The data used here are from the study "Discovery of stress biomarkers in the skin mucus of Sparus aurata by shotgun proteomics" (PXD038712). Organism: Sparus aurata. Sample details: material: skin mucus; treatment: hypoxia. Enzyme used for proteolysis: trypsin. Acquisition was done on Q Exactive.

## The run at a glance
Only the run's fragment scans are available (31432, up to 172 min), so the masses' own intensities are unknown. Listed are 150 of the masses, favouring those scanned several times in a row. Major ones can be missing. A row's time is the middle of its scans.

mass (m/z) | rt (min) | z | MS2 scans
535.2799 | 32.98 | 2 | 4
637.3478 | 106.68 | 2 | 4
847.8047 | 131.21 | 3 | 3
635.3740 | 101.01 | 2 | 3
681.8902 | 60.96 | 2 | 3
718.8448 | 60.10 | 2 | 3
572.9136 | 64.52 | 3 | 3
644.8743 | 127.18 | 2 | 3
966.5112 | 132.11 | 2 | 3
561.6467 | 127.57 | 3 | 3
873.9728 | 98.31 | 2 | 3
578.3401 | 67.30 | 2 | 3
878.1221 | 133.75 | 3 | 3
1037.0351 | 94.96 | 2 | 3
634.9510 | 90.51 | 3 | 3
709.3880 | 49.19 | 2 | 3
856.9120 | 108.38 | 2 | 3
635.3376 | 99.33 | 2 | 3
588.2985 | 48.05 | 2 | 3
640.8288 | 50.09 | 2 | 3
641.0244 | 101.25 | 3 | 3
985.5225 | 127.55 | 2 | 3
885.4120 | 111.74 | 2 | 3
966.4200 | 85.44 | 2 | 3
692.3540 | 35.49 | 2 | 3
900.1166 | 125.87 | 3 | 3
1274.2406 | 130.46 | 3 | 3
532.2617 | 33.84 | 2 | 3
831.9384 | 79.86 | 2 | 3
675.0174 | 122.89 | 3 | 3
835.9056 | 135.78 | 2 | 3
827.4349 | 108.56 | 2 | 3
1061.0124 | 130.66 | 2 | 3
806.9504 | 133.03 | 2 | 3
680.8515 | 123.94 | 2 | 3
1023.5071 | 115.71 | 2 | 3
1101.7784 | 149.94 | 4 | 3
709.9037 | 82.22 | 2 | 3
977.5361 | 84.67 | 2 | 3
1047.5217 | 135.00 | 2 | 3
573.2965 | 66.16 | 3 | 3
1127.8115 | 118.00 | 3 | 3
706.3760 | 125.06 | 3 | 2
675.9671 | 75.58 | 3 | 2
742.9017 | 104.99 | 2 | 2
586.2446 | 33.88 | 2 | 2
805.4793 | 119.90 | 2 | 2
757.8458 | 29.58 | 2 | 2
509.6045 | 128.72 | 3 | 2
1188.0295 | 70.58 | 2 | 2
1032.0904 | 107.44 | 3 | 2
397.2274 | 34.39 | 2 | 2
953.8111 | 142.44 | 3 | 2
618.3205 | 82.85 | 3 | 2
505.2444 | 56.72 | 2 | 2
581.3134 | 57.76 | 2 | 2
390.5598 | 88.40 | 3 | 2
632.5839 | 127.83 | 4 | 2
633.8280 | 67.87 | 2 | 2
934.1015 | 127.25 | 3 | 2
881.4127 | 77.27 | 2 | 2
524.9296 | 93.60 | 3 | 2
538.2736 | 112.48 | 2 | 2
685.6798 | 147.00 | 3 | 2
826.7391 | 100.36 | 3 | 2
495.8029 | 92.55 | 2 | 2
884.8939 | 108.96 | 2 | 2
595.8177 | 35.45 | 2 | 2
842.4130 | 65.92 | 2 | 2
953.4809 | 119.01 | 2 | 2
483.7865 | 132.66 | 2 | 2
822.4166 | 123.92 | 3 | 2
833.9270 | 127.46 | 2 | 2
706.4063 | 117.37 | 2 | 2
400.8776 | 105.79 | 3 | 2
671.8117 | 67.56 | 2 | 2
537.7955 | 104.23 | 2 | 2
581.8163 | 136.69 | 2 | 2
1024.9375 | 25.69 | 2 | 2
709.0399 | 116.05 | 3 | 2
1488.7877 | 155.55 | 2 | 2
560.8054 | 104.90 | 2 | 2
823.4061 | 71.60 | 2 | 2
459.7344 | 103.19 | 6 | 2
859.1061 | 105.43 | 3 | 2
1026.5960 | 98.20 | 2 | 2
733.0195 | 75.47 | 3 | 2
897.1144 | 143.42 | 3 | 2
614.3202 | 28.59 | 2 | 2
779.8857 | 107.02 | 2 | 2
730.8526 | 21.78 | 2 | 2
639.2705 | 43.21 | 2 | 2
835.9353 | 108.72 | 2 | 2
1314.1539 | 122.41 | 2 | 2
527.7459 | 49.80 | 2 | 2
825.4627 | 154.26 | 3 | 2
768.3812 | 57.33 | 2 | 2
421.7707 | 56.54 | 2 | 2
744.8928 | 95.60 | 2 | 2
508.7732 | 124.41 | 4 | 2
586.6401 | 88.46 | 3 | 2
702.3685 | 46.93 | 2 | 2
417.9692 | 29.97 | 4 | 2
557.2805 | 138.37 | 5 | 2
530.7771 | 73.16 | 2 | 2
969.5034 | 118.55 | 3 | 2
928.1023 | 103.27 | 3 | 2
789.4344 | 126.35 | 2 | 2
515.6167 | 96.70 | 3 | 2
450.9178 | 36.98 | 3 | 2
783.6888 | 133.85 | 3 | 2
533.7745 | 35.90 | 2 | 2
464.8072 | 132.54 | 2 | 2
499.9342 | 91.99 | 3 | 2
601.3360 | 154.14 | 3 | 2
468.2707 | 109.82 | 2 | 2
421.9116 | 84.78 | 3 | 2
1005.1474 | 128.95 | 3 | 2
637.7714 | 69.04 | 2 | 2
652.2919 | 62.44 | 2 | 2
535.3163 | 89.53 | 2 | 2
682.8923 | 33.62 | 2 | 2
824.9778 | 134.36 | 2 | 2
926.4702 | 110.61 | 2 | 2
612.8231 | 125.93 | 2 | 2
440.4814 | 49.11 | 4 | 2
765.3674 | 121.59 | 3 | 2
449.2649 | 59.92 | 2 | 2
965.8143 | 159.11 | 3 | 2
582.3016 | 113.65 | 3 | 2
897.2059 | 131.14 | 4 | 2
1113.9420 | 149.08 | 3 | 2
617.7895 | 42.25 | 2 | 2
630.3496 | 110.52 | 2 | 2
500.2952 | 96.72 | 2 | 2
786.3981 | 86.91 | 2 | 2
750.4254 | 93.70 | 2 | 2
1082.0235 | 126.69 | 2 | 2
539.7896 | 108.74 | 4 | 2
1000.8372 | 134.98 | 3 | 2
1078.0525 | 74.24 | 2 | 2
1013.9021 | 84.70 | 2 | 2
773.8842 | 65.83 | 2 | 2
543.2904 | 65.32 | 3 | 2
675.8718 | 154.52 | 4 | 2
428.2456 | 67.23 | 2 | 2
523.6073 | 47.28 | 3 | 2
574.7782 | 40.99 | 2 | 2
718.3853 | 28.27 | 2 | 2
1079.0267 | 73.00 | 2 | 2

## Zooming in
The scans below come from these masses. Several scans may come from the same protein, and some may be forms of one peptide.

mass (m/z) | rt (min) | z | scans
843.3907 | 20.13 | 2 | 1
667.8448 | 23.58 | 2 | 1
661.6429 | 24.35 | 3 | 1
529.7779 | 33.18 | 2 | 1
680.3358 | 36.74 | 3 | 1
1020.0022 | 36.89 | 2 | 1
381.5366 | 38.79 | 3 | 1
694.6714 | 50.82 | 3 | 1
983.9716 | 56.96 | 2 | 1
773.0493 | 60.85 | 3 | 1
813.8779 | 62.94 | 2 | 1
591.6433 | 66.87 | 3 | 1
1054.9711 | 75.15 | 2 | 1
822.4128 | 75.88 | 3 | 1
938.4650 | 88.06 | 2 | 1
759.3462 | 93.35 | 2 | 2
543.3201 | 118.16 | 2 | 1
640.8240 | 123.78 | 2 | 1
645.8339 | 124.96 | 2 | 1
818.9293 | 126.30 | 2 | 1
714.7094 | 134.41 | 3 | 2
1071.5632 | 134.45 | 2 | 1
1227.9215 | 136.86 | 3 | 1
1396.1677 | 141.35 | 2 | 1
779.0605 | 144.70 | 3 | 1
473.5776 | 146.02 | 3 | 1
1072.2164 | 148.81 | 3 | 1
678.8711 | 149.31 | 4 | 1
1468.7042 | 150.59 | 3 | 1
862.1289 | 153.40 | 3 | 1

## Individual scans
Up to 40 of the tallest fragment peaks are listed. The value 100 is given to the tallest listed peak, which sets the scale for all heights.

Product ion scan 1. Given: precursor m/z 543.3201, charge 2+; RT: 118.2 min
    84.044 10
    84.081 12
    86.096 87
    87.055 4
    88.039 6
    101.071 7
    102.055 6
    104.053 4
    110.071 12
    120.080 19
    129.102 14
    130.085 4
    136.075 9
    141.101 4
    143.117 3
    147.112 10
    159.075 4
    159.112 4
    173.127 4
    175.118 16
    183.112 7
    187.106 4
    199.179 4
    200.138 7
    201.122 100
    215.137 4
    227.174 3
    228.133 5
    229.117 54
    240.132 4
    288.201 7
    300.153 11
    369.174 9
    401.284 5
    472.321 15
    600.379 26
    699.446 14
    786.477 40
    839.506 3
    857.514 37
Ranking:
  DLASVQALLR, near certain
Explained peaks:
a2: 201.12
imm. L/I: 86.10
b2: 229.12
y7: 786.48
y8: 857.51
y5: 600.38
y1: 175.12
y4: 472.32
y6: 699.45
b3: 300.15
imm. Q-NH3: 84.04
b4-H2O: 369.17
imm. Q: 101.07
y2: 288.20
int VQ-CO: 200.14
a1: 88.04
int VQ: 228.13
y3: 401.28
int SV-CO: 159.11
int AS: 159.08
int SV: 187.11
int LL-CO: 199.18
y8-H2O: 839.51
int LL: 227.17

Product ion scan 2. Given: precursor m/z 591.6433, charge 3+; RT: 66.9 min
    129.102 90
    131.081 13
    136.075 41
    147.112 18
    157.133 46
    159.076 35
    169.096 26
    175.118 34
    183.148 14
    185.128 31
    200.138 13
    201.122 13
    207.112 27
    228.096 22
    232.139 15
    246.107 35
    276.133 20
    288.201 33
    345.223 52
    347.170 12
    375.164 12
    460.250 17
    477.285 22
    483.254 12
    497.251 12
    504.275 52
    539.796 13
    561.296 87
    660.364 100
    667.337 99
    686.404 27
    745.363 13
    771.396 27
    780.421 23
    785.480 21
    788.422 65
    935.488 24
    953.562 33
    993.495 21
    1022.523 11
Ranking:
  ALVHEKDEAIYSEIR, near certain
Explained peaks:
y5: 667.34
y4: 504.28
a2: 157.13
imm. Y: 136.08
y1: 175.12
y2: 288.20
b2: 185.13
y6: 780.42
b9: 993.50
y12^2: 745.36
b9^2: 497.25

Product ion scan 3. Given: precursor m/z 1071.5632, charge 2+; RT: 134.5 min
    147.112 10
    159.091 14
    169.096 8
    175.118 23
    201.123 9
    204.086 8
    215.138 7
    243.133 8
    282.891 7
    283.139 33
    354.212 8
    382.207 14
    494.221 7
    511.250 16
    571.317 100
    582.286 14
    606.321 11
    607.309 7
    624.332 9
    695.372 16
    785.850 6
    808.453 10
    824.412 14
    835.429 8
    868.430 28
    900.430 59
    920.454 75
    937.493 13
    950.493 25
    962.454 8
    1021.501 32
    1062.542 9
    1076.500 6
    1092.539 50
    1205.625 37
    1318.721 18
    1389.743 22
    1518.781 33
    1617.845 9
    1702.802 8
Ranking:
  ELPANVEALLATPHDPLADR, near certain
Explained peaks:
y5: 571.32
y8: 920.45
y10: 1092.54
y11: 1205.63
int PAN: 283.14
y14: 1518.78
y9: 1021.50
y18^2: 950.49
y1: 175.12
y13: 1389.74
int PANVE: 511.25
y13^2: 695.37
int PANVEA: 582.29
int PANV: 382.21
b8: 824.41
b9: 937.49
b6-H2O: 606.32
y15: 1617.85
prec-H2O^2: 1062.54
b6: 624.33
int PA: 169.10
b2: 243.13
a2: 215.14
b6-NH3: 607.31

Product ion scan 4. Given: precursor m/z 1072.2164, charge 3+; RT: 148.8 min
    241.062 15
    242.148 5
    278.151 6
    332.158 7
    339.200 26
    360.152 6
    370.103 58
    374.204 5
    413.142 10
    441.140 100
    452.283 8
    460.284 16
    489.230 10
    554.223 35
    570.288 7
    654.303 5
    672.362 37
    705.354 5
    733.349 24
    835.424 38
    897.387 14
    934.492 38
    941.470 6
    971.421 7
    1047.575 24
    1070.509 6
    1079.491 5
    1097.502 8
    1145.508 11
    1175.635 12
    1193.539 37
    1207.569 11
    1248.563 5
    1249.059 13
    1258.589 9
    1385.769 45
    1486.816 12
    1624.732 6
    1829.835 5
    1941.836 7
Ranking:
  DPFPLYPGEEIQQDVTPLQIVYPDTALR, very likely
Explained peaks:
y12: 1385.77
y8: 934.49
y7: 835.42
y6: 672.36
int PLQ: 339.20
b6: 733.35
y9: 1047.58
y4: 460.28
y10: 1175.64
y13: 1486.82
b10: 1145.51
b11: 1258.59
int PLQI: 452.28
a3: 332.16
b5: 570.29
b3: 360.15
b16: 1829.84
int PGEEIQ: 654.30
a6: 705.35
int IQ: 242.15
int PLY: 374.20

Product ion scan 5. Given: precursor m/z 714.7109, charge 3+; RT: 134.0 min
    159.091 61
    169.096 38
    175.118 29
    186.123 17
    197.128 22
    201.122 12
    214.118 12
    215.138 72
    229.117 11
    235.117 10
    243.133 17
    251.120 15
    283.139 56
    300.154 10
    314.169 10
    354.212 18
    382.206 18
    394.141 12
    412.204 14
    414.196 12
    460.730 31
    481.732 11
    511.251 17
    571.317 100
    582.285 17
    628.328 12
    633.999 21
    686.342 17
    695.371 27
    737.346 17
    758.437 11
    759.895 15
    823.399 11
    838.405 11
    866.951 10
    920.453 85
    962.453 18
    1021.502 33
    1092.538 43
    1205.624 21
Same neutral mass as scan 3, at another charge and at about the same time. Shared peaks include scan 3's b2, y1, y5, y8, y9, y10, y11 and y13^2.
Ranking:
  ELPANVEALLATPHDPLADR, near certain
Explained peaks:
y5: 571.32
y8: 920.45
a2: 215.14
int PAN: 283.14
y10: 1092.54
int PA: 169.10
y9: 1021.50
y8^2: 460.73
y1: 175.12
y13^2: 695.37
y11: 1205.62
y18^3: 634.00
int PANV: 382.21
y9^2: 511.25
int NV-CO: 186.12
int PANVEA: 582.29
b2: 243.13
y6: 686.34
y14^2: 759.90
y7^2: 412.20
int ANVE: 414.20
int NV: 214.12
int VE-CO: 201.12
int VE: 229.12
y7: 823.40
int PH: 235.12
int EAL: 314.17
int VEA: 300.15

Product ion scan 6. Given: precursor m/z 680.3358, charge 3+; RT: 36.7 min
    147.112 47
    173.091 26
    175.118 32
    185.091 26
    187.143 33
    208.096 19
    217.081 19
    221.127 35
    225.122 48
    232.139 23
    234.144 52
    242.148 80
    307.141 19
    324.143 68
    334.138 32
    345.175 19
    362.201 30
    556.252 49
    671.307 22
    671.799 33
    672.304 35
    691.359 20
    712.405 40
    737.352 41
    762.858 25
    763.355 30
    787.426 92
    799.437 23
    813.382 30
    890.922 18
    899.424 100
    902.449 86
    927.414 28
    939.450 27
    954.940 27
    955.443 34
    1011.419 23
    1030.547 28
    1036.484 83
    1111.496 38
Ranking:
  LQTATDESYKDPTNIQSK, near certain
Explained peaks:
y16^2: 899.42
y7: 787.43
y8: 902.45
b2: 242.15
y2: 234.14
b2-NH3: 225.12
y1: 147.11
y17-NH3^2+i: 955.44
y14^2: 813.38
y13^2+i: 763.36
y3: 362.20
y9: 1030.55
y17-NH3^2: 954.94
y3-NH3^2: 173.09
y13^2: 762.86
y3-NH3: 345.18
int TD: 217.08

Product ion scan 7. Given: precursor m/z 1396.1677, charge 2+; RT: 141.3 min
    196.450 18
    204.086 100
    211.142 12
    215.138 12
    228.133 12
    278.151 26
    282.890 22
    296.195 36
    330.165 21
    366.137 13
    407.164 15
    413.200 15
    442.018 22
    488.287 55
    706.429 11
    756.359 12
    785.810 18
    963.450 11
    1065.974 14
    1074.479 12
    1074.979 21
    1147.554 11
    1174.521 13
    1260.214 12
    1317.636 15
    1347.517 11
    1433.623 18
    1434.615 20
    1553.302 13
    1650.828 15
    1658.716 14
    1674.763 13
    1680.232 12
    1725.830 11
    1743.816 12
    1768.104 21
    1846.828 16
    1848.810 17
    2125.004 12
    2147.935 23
Ranking:
  LTVIDTPGFGDQINNENC(+57.02)WQPIMK selected as M+1, very likely
Explained peaks:
y4: 488.29
b3-H2O: 296.20
y2: 278.15
y18: 2147.94
y18^2+i: 1074.98
int IDT: 330.17
y11+i: 1434.62
y11: 1433.62
y18-NH3^2: 1065.97
y13: 1674.76
y18^2: 1074.48
b2: 215.14

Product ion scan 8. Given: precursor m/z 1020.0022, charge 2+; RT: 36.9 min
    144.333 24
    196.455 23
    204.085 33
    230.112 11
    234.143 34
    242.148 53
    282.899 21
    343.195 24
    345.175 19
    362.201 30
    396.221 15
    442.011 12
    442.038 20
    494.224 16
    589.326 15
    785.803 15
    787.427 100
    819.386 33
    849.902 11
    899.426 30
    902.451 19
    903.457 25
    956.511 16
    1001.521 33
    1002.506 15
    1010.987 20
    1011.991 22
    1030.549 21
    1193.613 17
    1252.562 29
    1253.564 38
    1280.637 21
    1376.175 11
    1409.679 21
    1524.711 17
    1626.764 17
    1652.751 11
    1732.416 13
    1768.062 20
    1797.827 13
Same neutral mass as scan 6, at another charge and at about the same time. Recurring here: that scan's b2, y2, y3, y7, y8, y9 and y16^2.
Ranking:
  LQTATDESYKDPTNIQSK, near certain
Explained peaks:
y7: 787.43
b2: 242.15
b11+i: 1253.56
y2: 234.14
y3: 362.20
y16^2: 899.43
b11: 1252.56
b3: 343.20
y11: 1280.64
y9: 1030.55
y12: 1409.68
prec-H2O^2: 1010.99
y8: 902.45
y3-NH3: 345.18
y13: 1524.71
y10: 1193.61
int SYKD: 494.22
b4-H2O: 396.22
y5: 589.33
y16: 1797.83
int QT: 230.11

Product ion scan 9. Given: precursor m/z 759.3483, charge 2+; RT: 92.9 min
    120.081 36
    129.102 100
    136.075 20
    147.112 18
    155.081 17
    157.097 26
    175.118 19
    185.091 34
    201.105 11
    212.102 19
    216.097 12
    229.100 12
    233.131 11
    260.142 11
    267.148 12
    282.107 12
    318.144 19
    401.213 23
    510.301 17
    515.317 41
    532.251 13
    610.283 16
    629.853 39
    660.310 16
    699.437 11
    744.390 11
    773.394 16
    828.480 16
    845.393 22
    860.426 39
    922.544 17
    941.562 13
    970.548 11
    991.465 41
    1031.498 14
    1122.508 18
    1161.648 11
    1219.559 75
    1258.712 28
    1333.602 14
Ranking:
  SPNPMMSLQMPER, near certain
Explained peaks:
y10: 1219.56
y8: 991.47
y7: 860.43
b2: 185.09
a2: 157.10
y3: 401.21
y1: 175.12
y9: 1122.51
y6: 773.39
y10^2: 610.28
y5: 660.31
y11: 1333.60
y4: 532.25
b3-NH3: 282.11

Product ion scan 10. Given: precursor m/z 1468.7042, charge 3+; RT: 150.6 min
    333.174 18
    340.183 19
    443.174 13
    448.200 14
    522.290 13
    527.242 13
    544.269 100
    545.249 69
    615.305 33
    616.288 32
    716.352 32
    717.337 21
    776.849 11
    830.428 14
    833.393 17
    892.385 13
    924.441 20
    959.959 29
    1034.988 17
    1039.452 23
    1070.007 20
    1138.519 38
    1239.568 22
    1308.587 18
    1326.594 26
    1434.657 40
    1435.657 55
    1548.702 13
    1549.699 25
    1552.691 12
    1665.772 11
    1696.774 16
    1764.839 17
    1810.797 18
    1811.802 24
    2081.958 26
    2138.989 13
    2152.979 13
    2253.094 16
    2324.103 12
Ranking: not identified

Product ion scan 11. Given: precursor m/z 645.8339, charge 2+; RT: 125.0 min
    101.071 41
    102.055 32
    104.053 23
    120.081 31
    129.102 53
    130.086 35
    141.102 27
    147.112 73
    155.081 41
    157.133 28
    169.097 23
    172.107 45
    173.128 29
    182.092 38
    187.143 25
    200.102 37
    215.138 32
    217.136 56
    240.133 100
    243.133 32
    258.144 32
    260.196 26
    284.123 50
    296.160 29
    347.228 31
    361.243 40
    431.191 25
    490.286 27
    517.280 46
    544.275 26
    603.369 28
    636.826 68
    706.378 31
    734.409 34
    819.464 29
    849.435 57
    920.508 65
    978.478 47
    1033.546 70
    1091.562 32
Ranking:
  QALEDMLETLK, near certain
Explained peaks:
y1: 147.11
prec-H2O^2: 636.83
y7: 849.44
y1-H2O: 129.10
y8: 978.48
a2: 172.11
a1: 101.07
y3: 361.24
b2-H2O: 182.09
b2: 200.10
y1-NH3: 130.09
y6: 734.41
y9: 1091.56
int LE: 243.13
imm. E: 102.06
int TL: 215.14
b3-NH3: 296.16
y5: 603.37
y4: 490.29
y2: 260.20
int TL-CO: 187.14
imm. M: 104.05
Apparently also in the isolation window: GTVLTLDMLTVK, charge 2, m/z 645.87; its peaks: b3 258.14, y3 347.23, y6 706.38, y7 819.46, y8 920.51

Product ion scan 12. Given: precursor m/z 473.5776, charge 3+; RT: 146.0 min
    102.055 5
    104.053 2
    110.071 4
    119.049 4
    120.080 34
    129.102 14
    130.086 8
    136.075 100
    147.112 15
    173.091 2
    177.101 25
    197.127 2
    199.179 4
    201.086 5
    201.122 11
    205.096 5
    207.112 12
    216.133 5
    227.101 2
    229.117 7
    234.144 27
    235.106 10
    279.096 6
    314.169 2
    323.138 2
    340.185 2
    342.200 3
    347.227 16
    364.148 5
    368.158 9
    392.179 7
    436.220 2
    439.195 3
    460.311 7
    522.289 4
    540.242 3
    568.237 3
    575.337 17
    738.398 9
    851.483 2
Ranking:
  GFYAELYDIISK, near certain
Explained peaks:
imm. Y: 136.08
imm. F: 120.08
y2: 234.14
a2: 177.10
y5: 575.34
y3: 347.23
y1: 147.11
y1-H2O: 129.10
int YA-CO: 207.11
int IS: 201.12
int YA: 235.11
b3: 368.16
y6: 738.40
y1-NH3: 130.09
int LYD: 392.18
y4: 460.31
int DI: 229.12
int YD: 279.10
int YAE: 364.15
imm. E: 102.06
int AE: 201.09
b2: 205.10
y2-H2O: 216.13
b4: 439.20
a5: 540.24
b5: 568.24
int DII: 342.20
int AEL: 314.17
int AE-CO: 173.09
y7: 851.48

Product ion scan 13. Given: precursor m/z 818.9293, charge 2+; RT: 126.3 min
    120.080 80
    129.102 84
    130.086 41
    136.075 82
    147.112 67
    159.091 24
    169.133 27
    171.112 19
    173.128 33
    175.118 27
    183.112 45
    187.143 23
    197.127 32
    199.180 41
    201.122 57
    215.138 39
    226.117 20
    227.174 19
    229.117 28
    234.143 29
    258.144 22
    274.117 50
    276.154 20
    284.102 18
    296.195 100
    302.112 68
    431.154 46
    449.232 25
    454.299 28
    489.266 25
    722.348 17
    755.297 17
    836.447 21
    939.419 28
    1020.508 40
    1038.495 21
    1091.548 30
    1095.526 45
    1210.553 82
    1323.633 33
Ranking:
  VTLLDGSDFSLNVEK, very likely
Explained peaks:
b3-H2O: 296.20
y1-H2O: 129.10
y11: 1210.55
imm. F: 120.08
y1: 147.11
b2: 201.12
y10: 1095.53
b2-H2O: 183.11
y1-NH3: 130.09
int LL-CO: 199.18
int TL: 215.14
y12: 1323.63
a2: 173.13
int TL-H2O: 197.13
int LD: 229.12
y4: 489.27
int TL-CO: 187.14
y2-H2O: 258.14
y7: 836.45
y2: 276.15
int LL: 227.17

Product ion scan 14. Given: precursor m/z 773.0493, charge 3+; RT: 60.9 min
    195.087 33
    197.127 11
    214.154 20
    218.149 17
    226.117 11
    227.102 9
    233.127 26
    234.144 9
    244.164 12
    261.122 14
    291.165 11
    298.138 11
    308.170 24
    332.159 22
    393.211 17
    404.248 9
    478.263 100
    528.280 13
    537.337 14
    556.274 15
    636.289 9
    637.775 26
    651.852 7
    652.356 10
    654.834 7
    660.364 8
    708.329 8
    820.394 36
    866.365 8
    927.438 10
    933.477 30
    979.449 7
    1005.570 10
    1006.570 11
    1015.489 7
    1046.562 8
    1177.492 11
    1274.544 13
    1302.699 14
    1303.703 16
Ranking:
  KPVEQESEQDTLIC(+57.02)QQLGSK, very likely
Explained peaks:
y7: 820.39
y8: 933.48
y3: 291.17
b8: 927.44
b11^2: 636.29
y4: 404.25
y2: 234.14
y9: 1046.56
y6: 660.36

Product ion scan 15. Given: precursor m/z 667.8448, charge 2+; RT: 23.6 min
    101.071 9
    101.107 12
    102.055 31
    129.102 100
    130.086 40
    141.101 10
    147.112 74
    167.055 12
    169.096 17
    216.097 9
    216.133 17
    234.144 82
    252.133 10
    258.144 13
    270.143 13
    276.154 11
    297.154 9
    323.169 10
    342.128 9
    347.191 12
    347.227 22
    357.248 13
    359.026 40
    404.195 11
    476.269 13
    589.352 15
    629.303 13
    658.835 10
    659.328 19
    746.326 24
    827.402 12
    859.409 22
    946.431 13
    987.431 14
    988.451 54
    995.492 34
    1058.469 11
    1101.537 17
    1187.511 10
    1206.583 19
Ranking:
  KGESQTDIEISK, near certain
Explained peaks:
y1-H2O: 129.10
y2: 234.14
y1: 147.11
b9: 988.45
y1-NH3: 130.09
imm. E: 102.06
b7: 746.33
y3: 347.23
b8: 859.41
prec-NH3^2: 659.33
y11: 1206.58
b2-NH3: 169.10
y2-H2O: 216.13
b10: 1101.54
y5: 589.35
y4: 476.27
a1: 101.11
prec-H2O^2: 658.84
int SQ: 216.10
imm. Q: 101.07
b3-H2O: 297.15

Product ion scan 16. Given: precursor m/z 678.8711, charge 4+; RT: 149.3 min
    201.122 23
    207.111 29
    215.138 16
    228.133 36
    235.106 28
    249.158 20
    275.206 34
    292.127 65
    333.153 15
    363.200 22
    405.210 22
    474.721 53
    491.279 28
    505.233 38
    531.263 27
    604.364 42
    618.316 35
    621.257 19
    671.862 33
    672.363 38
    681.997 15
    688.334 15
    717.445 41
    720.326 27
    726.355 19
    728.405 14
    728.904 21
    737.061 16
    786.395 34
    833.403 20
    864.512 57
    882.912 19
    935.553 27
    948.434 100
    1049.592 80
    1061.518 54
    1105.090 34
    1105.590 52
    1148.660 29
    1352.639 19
Ranking:
  VGAYLPGAHEEVLDIVNAFILTDKK, very likely
Explained peaks:
y9: 1049.59
int GAY: 292.13
y7: 864.51
y20^2+i: 1105.59
y5: 604.36
y6: 717.45
b3: 228.13
y2: 275.21
y20^2: 1105.09
y10: 1148.66
y4: 491.28
y8: 935.55
int GAYL: 405.21
b14^2: 726.36
int PGAHEE: 621.26
y20^3: 737.06
int NAF: 333.15

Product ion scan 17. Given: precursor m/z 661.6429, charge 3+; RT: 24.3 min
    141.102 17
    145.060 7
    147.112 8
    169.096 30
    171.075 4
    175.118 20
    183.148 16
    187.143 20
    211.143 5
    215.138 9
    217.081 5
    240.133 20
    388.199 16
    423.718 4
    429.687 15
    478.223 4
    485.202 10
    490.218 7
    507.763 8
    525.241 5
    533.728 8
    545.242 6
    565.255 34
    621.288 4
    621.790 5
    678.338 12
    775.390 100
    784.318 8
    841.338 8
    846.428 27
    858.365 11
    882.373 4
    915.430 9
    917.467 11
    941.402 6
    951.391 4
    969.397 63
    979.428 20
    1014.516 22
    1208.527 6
Ranking:
  SGATAHGSDGQPAAPISTSDR, near certain
Explained peaks:
y7: 775.39
b11: 969.40
y5: 565.26
int PA: 169.10
y8: 846.43
y10: 1014.52
int PAA: 240.13
y1: 175.12
int PA-CO: 141.10
int PI-CO: 183.15
y7^2: 388.20
y6: 678.34
y9: 917.47
b11^2: 485.20
b9: 784.32
y10^2: 507.76
b10: 841.34
b12^2: 533.73
b2: 145.06
a11: 941.40
b14: 1208.53
b6: 525.24
int PI: 211.14
b11-H2O: 951.39
y4: 478.22
y8^2: 423.72

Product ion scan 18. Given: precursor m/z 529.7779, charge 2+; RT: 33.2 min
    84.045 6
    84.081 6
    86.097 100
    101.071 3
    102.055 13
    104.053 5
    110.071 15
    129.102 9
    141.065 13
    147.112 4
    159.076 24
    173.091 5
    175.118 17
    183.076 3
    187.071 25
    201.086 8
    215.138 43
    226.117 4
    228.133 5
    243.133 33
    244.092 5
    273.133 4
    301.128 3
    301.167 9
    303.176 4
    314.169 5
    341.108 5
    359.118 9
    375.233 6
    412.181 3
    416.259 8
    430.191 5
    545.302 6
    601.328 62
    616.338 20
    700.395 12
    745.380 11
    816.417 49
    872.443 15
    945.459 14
Ranking:
  IEAEAELQR, near certain
Explained peaks:
imm. L/I: 86.10
y7: 816.42
a2: 215.14
b2: 243.13
y5: 616.34
y1: 175.12
y8: 945.46
imm. E: 102.06
y6: 745.38
y3: 416.26
int EA: 201.09
y4: 545.30
imm. E-H2O: 84.05
b3: 314.17
int EA-CO: 173.09
y2: 303.18
imm. Q: 101.07
int EA-H2O: 183.08

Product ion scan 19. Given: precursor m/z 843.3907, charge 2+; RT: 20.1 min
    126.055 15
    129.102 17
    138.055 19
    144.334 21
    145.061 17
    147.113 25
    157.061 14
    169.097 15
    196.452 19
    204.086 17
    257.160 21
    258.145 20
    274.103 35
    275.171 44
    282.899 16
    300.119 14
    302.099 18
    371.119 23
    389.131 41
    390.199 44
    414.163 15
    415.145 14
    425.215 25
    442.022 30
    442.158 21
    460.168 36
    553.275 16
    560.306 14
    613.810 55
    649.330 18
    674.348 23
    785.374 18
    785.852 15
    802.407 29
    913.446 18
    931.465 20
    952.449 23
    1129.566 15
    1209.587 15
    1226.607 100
Ranking:
  SGEDAPAQQQNAVDQK, near certain
Explained peaks:
y11: 1226.61
y11^2: 613.81
y2: 275.17
y3: 390.20
b4: 389.13
b5: 460.17
b3: 274.10
y7: 802.41
int PAQQ: 425.22
y1: 147.11
y6: 674.35
b4-H2O: 371.12
b5-H2O: 442.16
y2-H2O: 257.16
y2-NH3: 258.15
y12^2: 649.33
y8-NH3: 913.45
y7-NH3: 785.37
int GED: 302.10
y1-H2O: 129.10
b2: 145.06
int PAQQQ: 553.28
y11-NH3: 1209.59
y10: 1129.57
int AP: 169.10
y5: 560.31

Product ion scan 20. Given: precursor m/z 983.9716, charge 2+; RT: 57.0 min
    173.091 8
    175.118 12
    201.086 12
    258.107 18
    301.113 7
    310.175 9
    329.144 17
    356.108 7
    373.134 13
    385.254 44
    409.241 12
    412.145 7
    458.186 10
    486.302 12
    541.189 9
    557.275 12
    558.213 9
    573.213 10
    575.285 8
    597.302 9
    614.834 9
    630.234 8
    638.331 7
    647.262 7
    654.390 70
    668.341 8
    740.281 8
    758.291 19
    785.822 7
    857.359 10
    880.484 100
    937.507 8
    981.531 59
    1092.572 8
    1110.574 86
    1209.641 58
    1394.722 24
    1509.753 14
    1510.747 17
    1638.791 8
Ranking:
  AEQEDGQVETPEPATPLR, near certain
Explained peaks:
y8: 880.48
y10: 1110.57
y6: 654.39
y9: 981.53
y11: 1209.64
y3: 385.25
y13: 1394.72
b7: 758.29
int EQ: 258.11
y14+i: 1510.75
b3: 329.14
y14: 1509.75
int QED: 373.13
b2: 201.09
y4: 486.30
y1: 175.12
b4: 458.19
b8: 857.36
b5: 573.21
y10-H2O: 1092.57
b7-H2O: 740.28
b6: 630.23
a2: 173.09
y15: 1638.79
int DGQ: 301.11

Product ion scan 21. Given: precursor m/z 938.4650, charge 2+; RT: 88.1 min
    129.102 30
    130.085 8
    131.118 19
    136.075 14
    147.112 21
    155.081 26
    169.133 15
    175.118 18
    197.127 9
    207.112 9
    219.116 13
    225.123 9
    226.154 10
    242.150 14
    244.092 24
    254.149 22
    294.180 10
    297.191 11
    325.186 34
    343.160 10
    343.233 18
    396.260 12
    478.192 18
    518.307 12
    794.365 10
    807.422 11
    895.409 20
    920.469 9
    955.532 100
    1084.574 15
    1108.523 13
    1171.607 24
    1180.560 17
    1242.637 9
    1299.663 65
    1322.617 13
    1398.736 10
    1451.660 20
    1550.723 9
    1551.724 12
Ranking:
  AYNEVGASEPGPVSPVFR, very likely
Explained peaks:
y9: 955.53
y13: 1299.66
y11: 1171.61
int GPV: 254.15
y1: 175.12
b4: 478.19
y10: 1084.57
imm. Y: 136.08
y4: 518.31
int NEV: 343.16
y14: 1398.74
y12: 1242.64
a2: 207.11

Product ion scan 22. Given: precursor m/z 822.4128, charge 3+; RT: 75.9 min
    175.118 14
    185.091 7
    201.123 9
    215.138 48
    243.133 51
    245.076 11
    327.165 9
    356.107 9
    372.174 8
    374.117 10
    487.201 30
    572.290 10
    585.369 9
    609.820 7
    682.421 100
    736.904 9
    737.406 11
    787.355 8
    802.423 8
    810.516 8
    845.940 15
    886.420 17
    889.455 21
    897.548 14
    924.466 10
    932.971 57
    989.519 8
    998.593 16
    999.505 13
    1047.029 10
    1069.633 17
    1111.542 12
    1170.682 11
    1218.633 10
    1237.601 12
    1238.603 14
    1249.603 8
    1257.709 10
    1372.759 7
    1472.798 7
Ranking: not identified
Seems to contain ions of: TSRPESEVIYSPDEKFEVGVAK, charge 3, m/z 823.08; its peaks: b7 787.36, b8 886.42, b9 999.51, y11 1218.63, b11 1249.60

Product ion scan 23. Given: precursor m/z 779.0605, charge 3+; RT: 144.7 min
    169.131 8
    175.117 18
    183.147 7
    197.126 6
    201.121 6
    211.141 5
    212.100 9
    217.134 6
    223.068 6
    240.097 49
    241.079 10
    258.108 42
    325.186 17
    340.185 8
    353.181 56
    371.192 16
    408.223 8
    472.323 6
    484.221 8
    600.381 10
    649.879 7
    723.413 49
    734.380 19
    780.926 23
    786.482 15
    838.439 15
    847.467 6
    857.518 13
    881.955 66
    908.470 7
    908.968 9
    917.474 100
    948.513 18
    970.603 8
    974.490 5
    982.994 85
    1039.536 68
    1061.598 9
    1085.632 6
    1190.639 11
Compared with scan 1, the neutral mass is about 1249.53 Da heavier. Shared peaks include that scan's y1, y4, y5, y7 and y8.
Ranking:
  EQLMASDDFGRDLASVQALLR, near certain
Explained peaks:
y17^2: 917.47
y18^2: 982.99
y19^2: 1039.54
y16^2: 881.96
b3-H2O: 353.18
y13^2: 723.41
b2-H2O: 240.10
b2: 258.11
y14^2: 780.93
y1: 175.12
b3: 371.19
y15^2: 838.44
y7: 786.48
y8: 857.52
y5: 600.38
b2-NH3: 241.08
y17-NH3^2: 908.97
b4-H2O: 484.22
y9: 970.60
y17-H2O^2: 908.47
y12^2: 649.88
y4: 472.32
y10: 1085.63
y18-NH3^2: 974.49

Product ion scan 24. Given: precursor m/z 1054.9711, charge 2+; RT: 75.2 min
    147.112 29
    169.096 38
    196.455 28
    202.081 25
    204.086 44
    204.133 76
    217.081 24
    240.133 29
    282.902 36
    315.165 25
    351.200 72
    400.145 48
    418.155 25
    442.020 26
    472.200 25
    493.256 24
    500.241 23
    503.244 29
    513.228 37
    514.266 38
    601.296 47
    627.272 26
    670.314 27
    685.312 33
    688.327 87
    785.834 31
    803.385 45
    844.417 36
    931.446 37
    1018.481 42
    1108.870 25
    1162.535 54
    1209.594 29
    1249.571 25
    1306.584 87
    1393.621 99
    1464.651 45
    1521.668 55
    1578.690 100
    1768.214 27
Ranking:
  SESGGLGGASGSGSSSGVSSYFGK, near certain
Explained peaks:
y18: 1578.69
y15: 1393.62
y14: 1306.58
y6: 688.33
y2: 204.13
y3: 351.20
y17: 1521.67
y12: 1162.54
b5-H2O: 400.15
y5: 601.30
y16: 1464.65
y10: 1018.48
y4: 514.27
y9: 931.45
b6-H2O: 513.23
y8: 844.42
y1: 147.11
y6-H2O: 670.31
b8-H2O: 627.27
b5: 418.16
int SGGL: 315.17
int SGG: 202.08
y13: 1249.57
b2: 217.08

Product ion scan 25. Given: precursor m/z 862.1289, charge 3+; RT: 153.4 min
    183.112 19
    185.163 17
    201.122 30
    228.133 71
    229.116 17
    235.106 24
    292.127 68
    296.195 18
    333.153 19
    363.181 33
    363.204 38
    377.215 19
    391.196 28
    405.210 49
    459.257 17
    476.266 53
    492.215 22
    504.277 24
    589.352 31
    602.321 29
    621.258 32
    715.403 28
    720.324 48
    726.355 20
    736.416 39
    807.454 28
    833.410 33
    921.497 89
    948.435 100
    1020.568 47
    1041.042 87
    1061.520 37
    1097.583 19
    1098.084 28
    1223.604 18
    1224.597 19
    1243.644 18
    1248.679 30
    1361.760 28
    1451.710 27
Relative to scan 16, the neutral mass is about 128.09 Da lighter. Shared peaks include that scan's b3 and b14^2. Moved by the same mass: scan 16's y4 to 363.18 (y3 here), y5 to 476.27 (y4 here), y6 to 589.35 (y5 here), y7 to 736.42 (y6 here), y8 to 807.45 (y7 here).
Ranking:
  VGAYLPGAHEEVLDIVNAFILTDK, near certain
Explained peaks:
y8: 921.50
y19^2: 1041.04
b3: 228.13
int GAY: 292.13
y4: 476.27
int GAYL: 405.21
y9: 1020.57
y6: 736.42
y3: 363.18
int PGAHEE: 621.26
y5: 589.35
int EV-CO: 201.12
y11: 1248.68
y7: 807.45
y20^2+i: 1098.08
y12: 1361.76
b4: 391.20
b14: 1451.71
b5: 504.28
int AY: 235.11
int PGAHE: 492.22
b14^2: 726.36
int NAF: 333.15
y20^2: 1097.58
b12: 1223.60
int EV: 229.12

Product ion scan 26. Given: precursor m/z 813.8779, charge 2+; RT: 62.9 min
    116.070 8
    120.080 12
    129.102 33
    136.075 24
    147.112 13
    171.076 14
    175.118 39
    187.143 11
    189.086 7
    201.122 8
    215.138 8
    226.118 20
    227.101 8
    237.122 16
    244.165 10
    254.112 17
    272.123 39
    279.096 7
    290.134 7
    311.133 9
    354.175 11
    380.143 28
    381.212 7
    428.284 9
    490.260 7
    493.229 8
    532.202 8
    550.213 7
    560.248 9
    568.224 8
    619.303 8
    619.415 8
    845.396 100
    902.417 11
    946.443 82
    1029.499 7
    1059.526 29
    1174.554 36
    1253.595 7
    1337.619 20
Ranking:
  STTYDITPEETVDR, near certain
Explained peaks:
y7: 845.40
y8: 946.44
y1: 175.12
b3-H2O: 272.12
y10: 1174.55
y9: 1059.53
int TYD: 380.14
imm. Y: 136.08
b2-H2O: 171.08
int IT-CO: 187.14
int TV: 201.12
int TYDI: 493.23
int IT: 215.14
b5: 568.22
int PE: 227.10
y5: 619.30
b5-H2O: 550.21
y4: 490.26
b2: 189.09
int YD: 279.10
b3: 290.13

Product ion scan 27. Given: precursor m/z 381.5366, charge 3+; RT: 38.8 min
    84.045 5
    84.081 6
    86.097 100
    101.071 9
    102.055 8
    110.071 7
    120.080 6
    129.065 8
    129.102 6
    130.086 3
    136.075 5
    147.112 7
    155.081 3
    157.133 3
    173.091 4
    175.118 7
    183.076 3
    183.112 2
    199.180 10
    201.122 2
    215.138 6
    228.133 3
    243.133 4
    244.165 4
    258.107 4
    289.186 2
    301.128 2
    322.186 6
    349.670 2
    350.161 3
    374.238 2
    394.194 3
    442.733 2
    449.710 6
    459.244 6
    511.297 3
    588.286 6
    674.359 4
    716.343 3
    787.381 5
Ranking:
  LLEAQEHFR, near certain
Explained peaks:
imm. L/I: 86.10
a2: 199.18
imm. Q: 101.07
imm. E: 102.06
y1: 175.12
imm. H: 110.07
imm. F: 120.08
y3: 459.24
y2: 322.19
int LE-CO: 215.14
y7-H2O^2: 449.71
y4: 588.29
imm. E-H2O: 84.05
y6: 787.38
int QE: 258.11
int LE: 243.13
y5: 716.34
y6^2: 394.19
y5-NH3^2: 350.16
y5-H2O^2: 349.67

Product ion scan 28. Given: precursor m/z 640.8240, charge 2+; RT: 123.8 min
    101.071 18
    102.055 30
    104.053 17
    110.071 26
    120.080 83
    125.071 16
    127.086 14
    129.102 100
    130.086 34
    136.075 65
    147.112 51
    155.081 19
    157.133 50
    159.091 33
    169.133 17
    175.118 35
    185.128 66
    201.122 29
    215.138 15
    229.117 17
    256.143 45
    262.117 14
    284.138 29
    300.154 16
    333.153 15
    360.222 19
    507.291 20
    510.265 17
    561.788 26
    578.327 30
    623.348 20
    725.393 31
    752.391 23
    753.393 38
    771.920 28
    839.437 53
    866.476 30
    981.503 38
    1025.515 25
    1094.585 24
Ranking:
  TGPWNFAFNVK, near certain
Explained peaks:
y1-H2O: 129.10
imm. F: 120.08
y7: 839.44
y1: 147.11
y1-NH3: 130.09
imm. W: 159.09
y6: 725.39
y5: 578.33
y9^2: 561.79
y8: 1025.52
y4: 507.29
y3: 360.22
int NFA: 333.15

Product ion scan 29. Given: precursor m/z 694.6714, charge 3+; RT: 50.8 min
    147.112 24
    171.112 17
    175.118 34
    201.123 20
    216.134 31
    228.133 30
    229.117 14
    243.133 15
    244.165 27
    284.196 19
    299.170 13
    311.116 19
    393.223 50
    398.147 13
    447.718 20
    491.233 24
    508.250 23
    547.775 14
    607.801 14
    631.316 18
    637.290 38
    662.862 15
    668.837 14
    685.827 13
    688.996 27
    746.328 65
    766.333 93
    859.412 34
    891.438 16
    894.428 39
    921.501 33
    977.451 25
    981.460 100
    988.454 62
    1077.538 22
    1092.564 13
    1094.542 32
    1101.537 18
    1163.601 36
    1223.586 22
Against scan 15, the neutral mass is about 747.32 Da heavier. Shared peaks include that scan's b7, b8, b9 and b10. Moved by the same mass: that scan's y1 to 894.43 (y7 here), y2 to 981.46 (y8 here), y3 to 1094.54 (y9 here), y4 to 1223.59 (y10 here).
Ranking:
  KGESQTDIEISKEEDFAR, near certain
Explained peaks:
y8: 981.46
y6: 766.33
b7: 746.33
b9: 988.45
y3: 393.22
y7: 894.43
y5: 637.29
b8: 859.41
y1: 175.12
y9: 1094.54
int SK: 216.13
prec-NH3^3: 689.00
y17^2: 977.45
y8^2: 491.23
y4: 508.25
y10: 1223.59
y7^2: 447.72
int IS: 201.12
b10: 1101.54
int IE: 243.13
y11^2: 668.84
int DI: 229.12
y9^2: 547.78

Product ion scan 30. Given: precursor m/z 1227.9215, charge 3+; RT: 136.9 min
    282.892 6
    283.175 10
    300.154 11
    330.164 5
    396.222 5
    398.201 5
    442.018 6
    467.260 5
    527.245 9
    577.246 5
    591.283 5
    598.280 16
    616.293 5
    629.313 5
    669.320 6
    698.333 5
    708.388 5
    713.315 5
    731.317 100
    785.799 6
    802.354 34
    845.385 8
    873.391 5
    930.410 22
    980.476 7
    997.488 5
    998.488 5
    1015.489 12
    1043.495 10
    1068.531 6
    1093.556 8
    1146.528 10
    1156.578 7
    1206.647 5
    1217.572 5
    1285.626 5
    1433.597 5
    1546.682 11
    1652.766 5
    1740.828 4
Ranking:
  VASELESEGLMAEEAPAVQAQQQELLGAAPGKDEAD, very likely
Explained peaks:
y7: 731.32
y8: 802.35
y10: 930.41
int PGKDEA: 598.28
b10: 1015.49
b15: 1546.68
int EGL: 300.15
int PGK: 283.18
y11: 1043.50
b11: 1146.53
int PGKDE: 527.25
b8: 845.39
y12: 1156.58
y21^2: 1068.53
b12: 1217.57
int PAVQ: 396.22
y9: 873.39
b6: 629.31
int SEL: 330.16
int PGKD: 398.20
b10-H2O+i: 998.49
y5: 577.25
int PAVQA: 467.26
b7-H2O: 698.33
b10-H2O: 997.49
y16-NH3: 1652.77
y13: 1285.63
y17: 1740.83

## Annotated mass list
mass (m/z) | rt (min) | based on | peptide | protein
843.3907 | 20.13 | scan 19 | SGEDAPAQQQNAVDQK | VAT1
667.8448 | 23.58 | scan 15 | KGESQTDIEISK | CCT3
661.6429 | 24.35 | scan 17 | SGATAHGSDGQPAAPISTSDR | USP19
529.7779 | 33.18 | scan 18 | IEAEAELQR | MVP
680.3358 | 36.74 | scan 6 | LQTATDESYKDPTNIQSK | a variant or close relative of SPTAN1
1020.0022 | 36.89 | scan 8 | LQTATDESYKDPTNIQSK | a variant or close relative of SPTAN1
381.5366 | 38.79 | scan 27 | LLEAQEHFR | SPTAN1
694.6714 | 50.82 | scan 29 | KGESQTDIEISKEEDFAR | CCT3
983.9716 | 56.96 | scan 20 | AEQEDGQVETPEPATPLR | EPB41L3
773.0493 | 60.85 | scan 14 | KPVEQESEQDTLIC(+57.02)QQLGSK | USP19
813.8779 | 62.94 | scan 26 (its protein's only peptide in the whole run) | STTYDITPEETVDR | ISG15 ubiquitin like modifier (A0A671XAJ7) (rests on one peptide)
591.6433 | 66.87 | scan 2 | ALVHEKDEAIYSEIR | PSME2
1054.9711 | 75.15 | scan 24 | SESGGLGGASGSGSSSGVSSYFGK | BMP2K
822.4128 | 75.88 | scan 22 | no label | -
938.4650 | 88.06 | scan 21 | AYNEVGASEPGPVSPVFR | mylk5
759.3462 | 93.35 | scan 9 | SPNPMMSLQMPER | RAE1
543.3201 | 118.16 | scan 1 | DLASVQALLR | SPTAN1
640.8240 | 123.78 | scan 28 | TGPWNFAFNVK | EPB41L3
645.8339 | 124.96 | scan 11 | QALEDMLETLK | CCT3
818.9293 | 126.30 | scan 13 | VTLLDGSDFSLNVEK | EPB41L3
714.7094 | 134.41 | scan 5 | ELPANVEALLATPHDPLADR | MVP
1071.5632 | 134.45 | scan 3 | ELPANVEALLATPHDPLADR | MVP
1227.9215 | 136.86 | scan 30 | VASELESEGLMAEEAPAVQAQQQELLGAAPGKDEAD | SPTAN1
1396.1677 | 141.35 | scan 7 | LTVIDTPGFGDQINNENC(+57.02)WQPIMK selected as M+1 | SEPTIN9
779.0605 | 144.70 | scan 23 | EQLMASDDFGRDLASVQALLR | SPTAN1
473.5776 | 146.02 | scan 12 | GFYAELYDIISK | PSME2
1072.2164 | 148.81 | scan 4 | DPFPLYPGEEIQQDVTPLQIVYPDTALR | MVP
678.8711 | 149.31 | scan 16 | VGAYLPGAHEEVLDIVNAFILTDKK | MVP
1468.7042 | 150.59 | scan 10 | no label | -
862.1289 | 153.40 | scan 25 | VGAYLPGAHEEVLDIVNAFILTDK | MVP

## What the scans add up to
- Scans 1, 6, 8, 23, 27 and 30: 5 peptides of Spectrin alpha chain, non-erythrocytic 1 (SPTAN1, A0A671Y1M2) or of its close relatives.
- Scans 2 and 12: 2 peptides of Proteasome activator subunit 2 (PSME2, A0A671YD76). These scans cover residues 150-164 and 172-183 of its 200 residues.
- Scans 3, 4, 5, 16, 18 and 25: 5 peptides of Major vault protein (MVP, A0A671WGR6). These scans cover residues 108-135, 214-238, 452-471 and 774-782 of its 882 residues.
- Scans 11, 15 and 29: 3 peptides of T-complex protein 1 subunit gamma (CCT3, A0A671URF2). These scans cover residues 127-137 and 248-265 of its 540 residues.
- Scans 13, 20 and 28: 3 peptides of Erythrocyte membrane protein band 4.1 like 3 (EPB41L3, A0A671VS44). These scans cover residues 5-19, 68-78 and 395-412 of its 1243 residues.
- Scans 14 and 17: 2 peptides of ubiquitinyl hydrolase 1 (USP19, A0A671VAZ6). These scans cover residues 358-378 and 407-426 of its 1532 residues.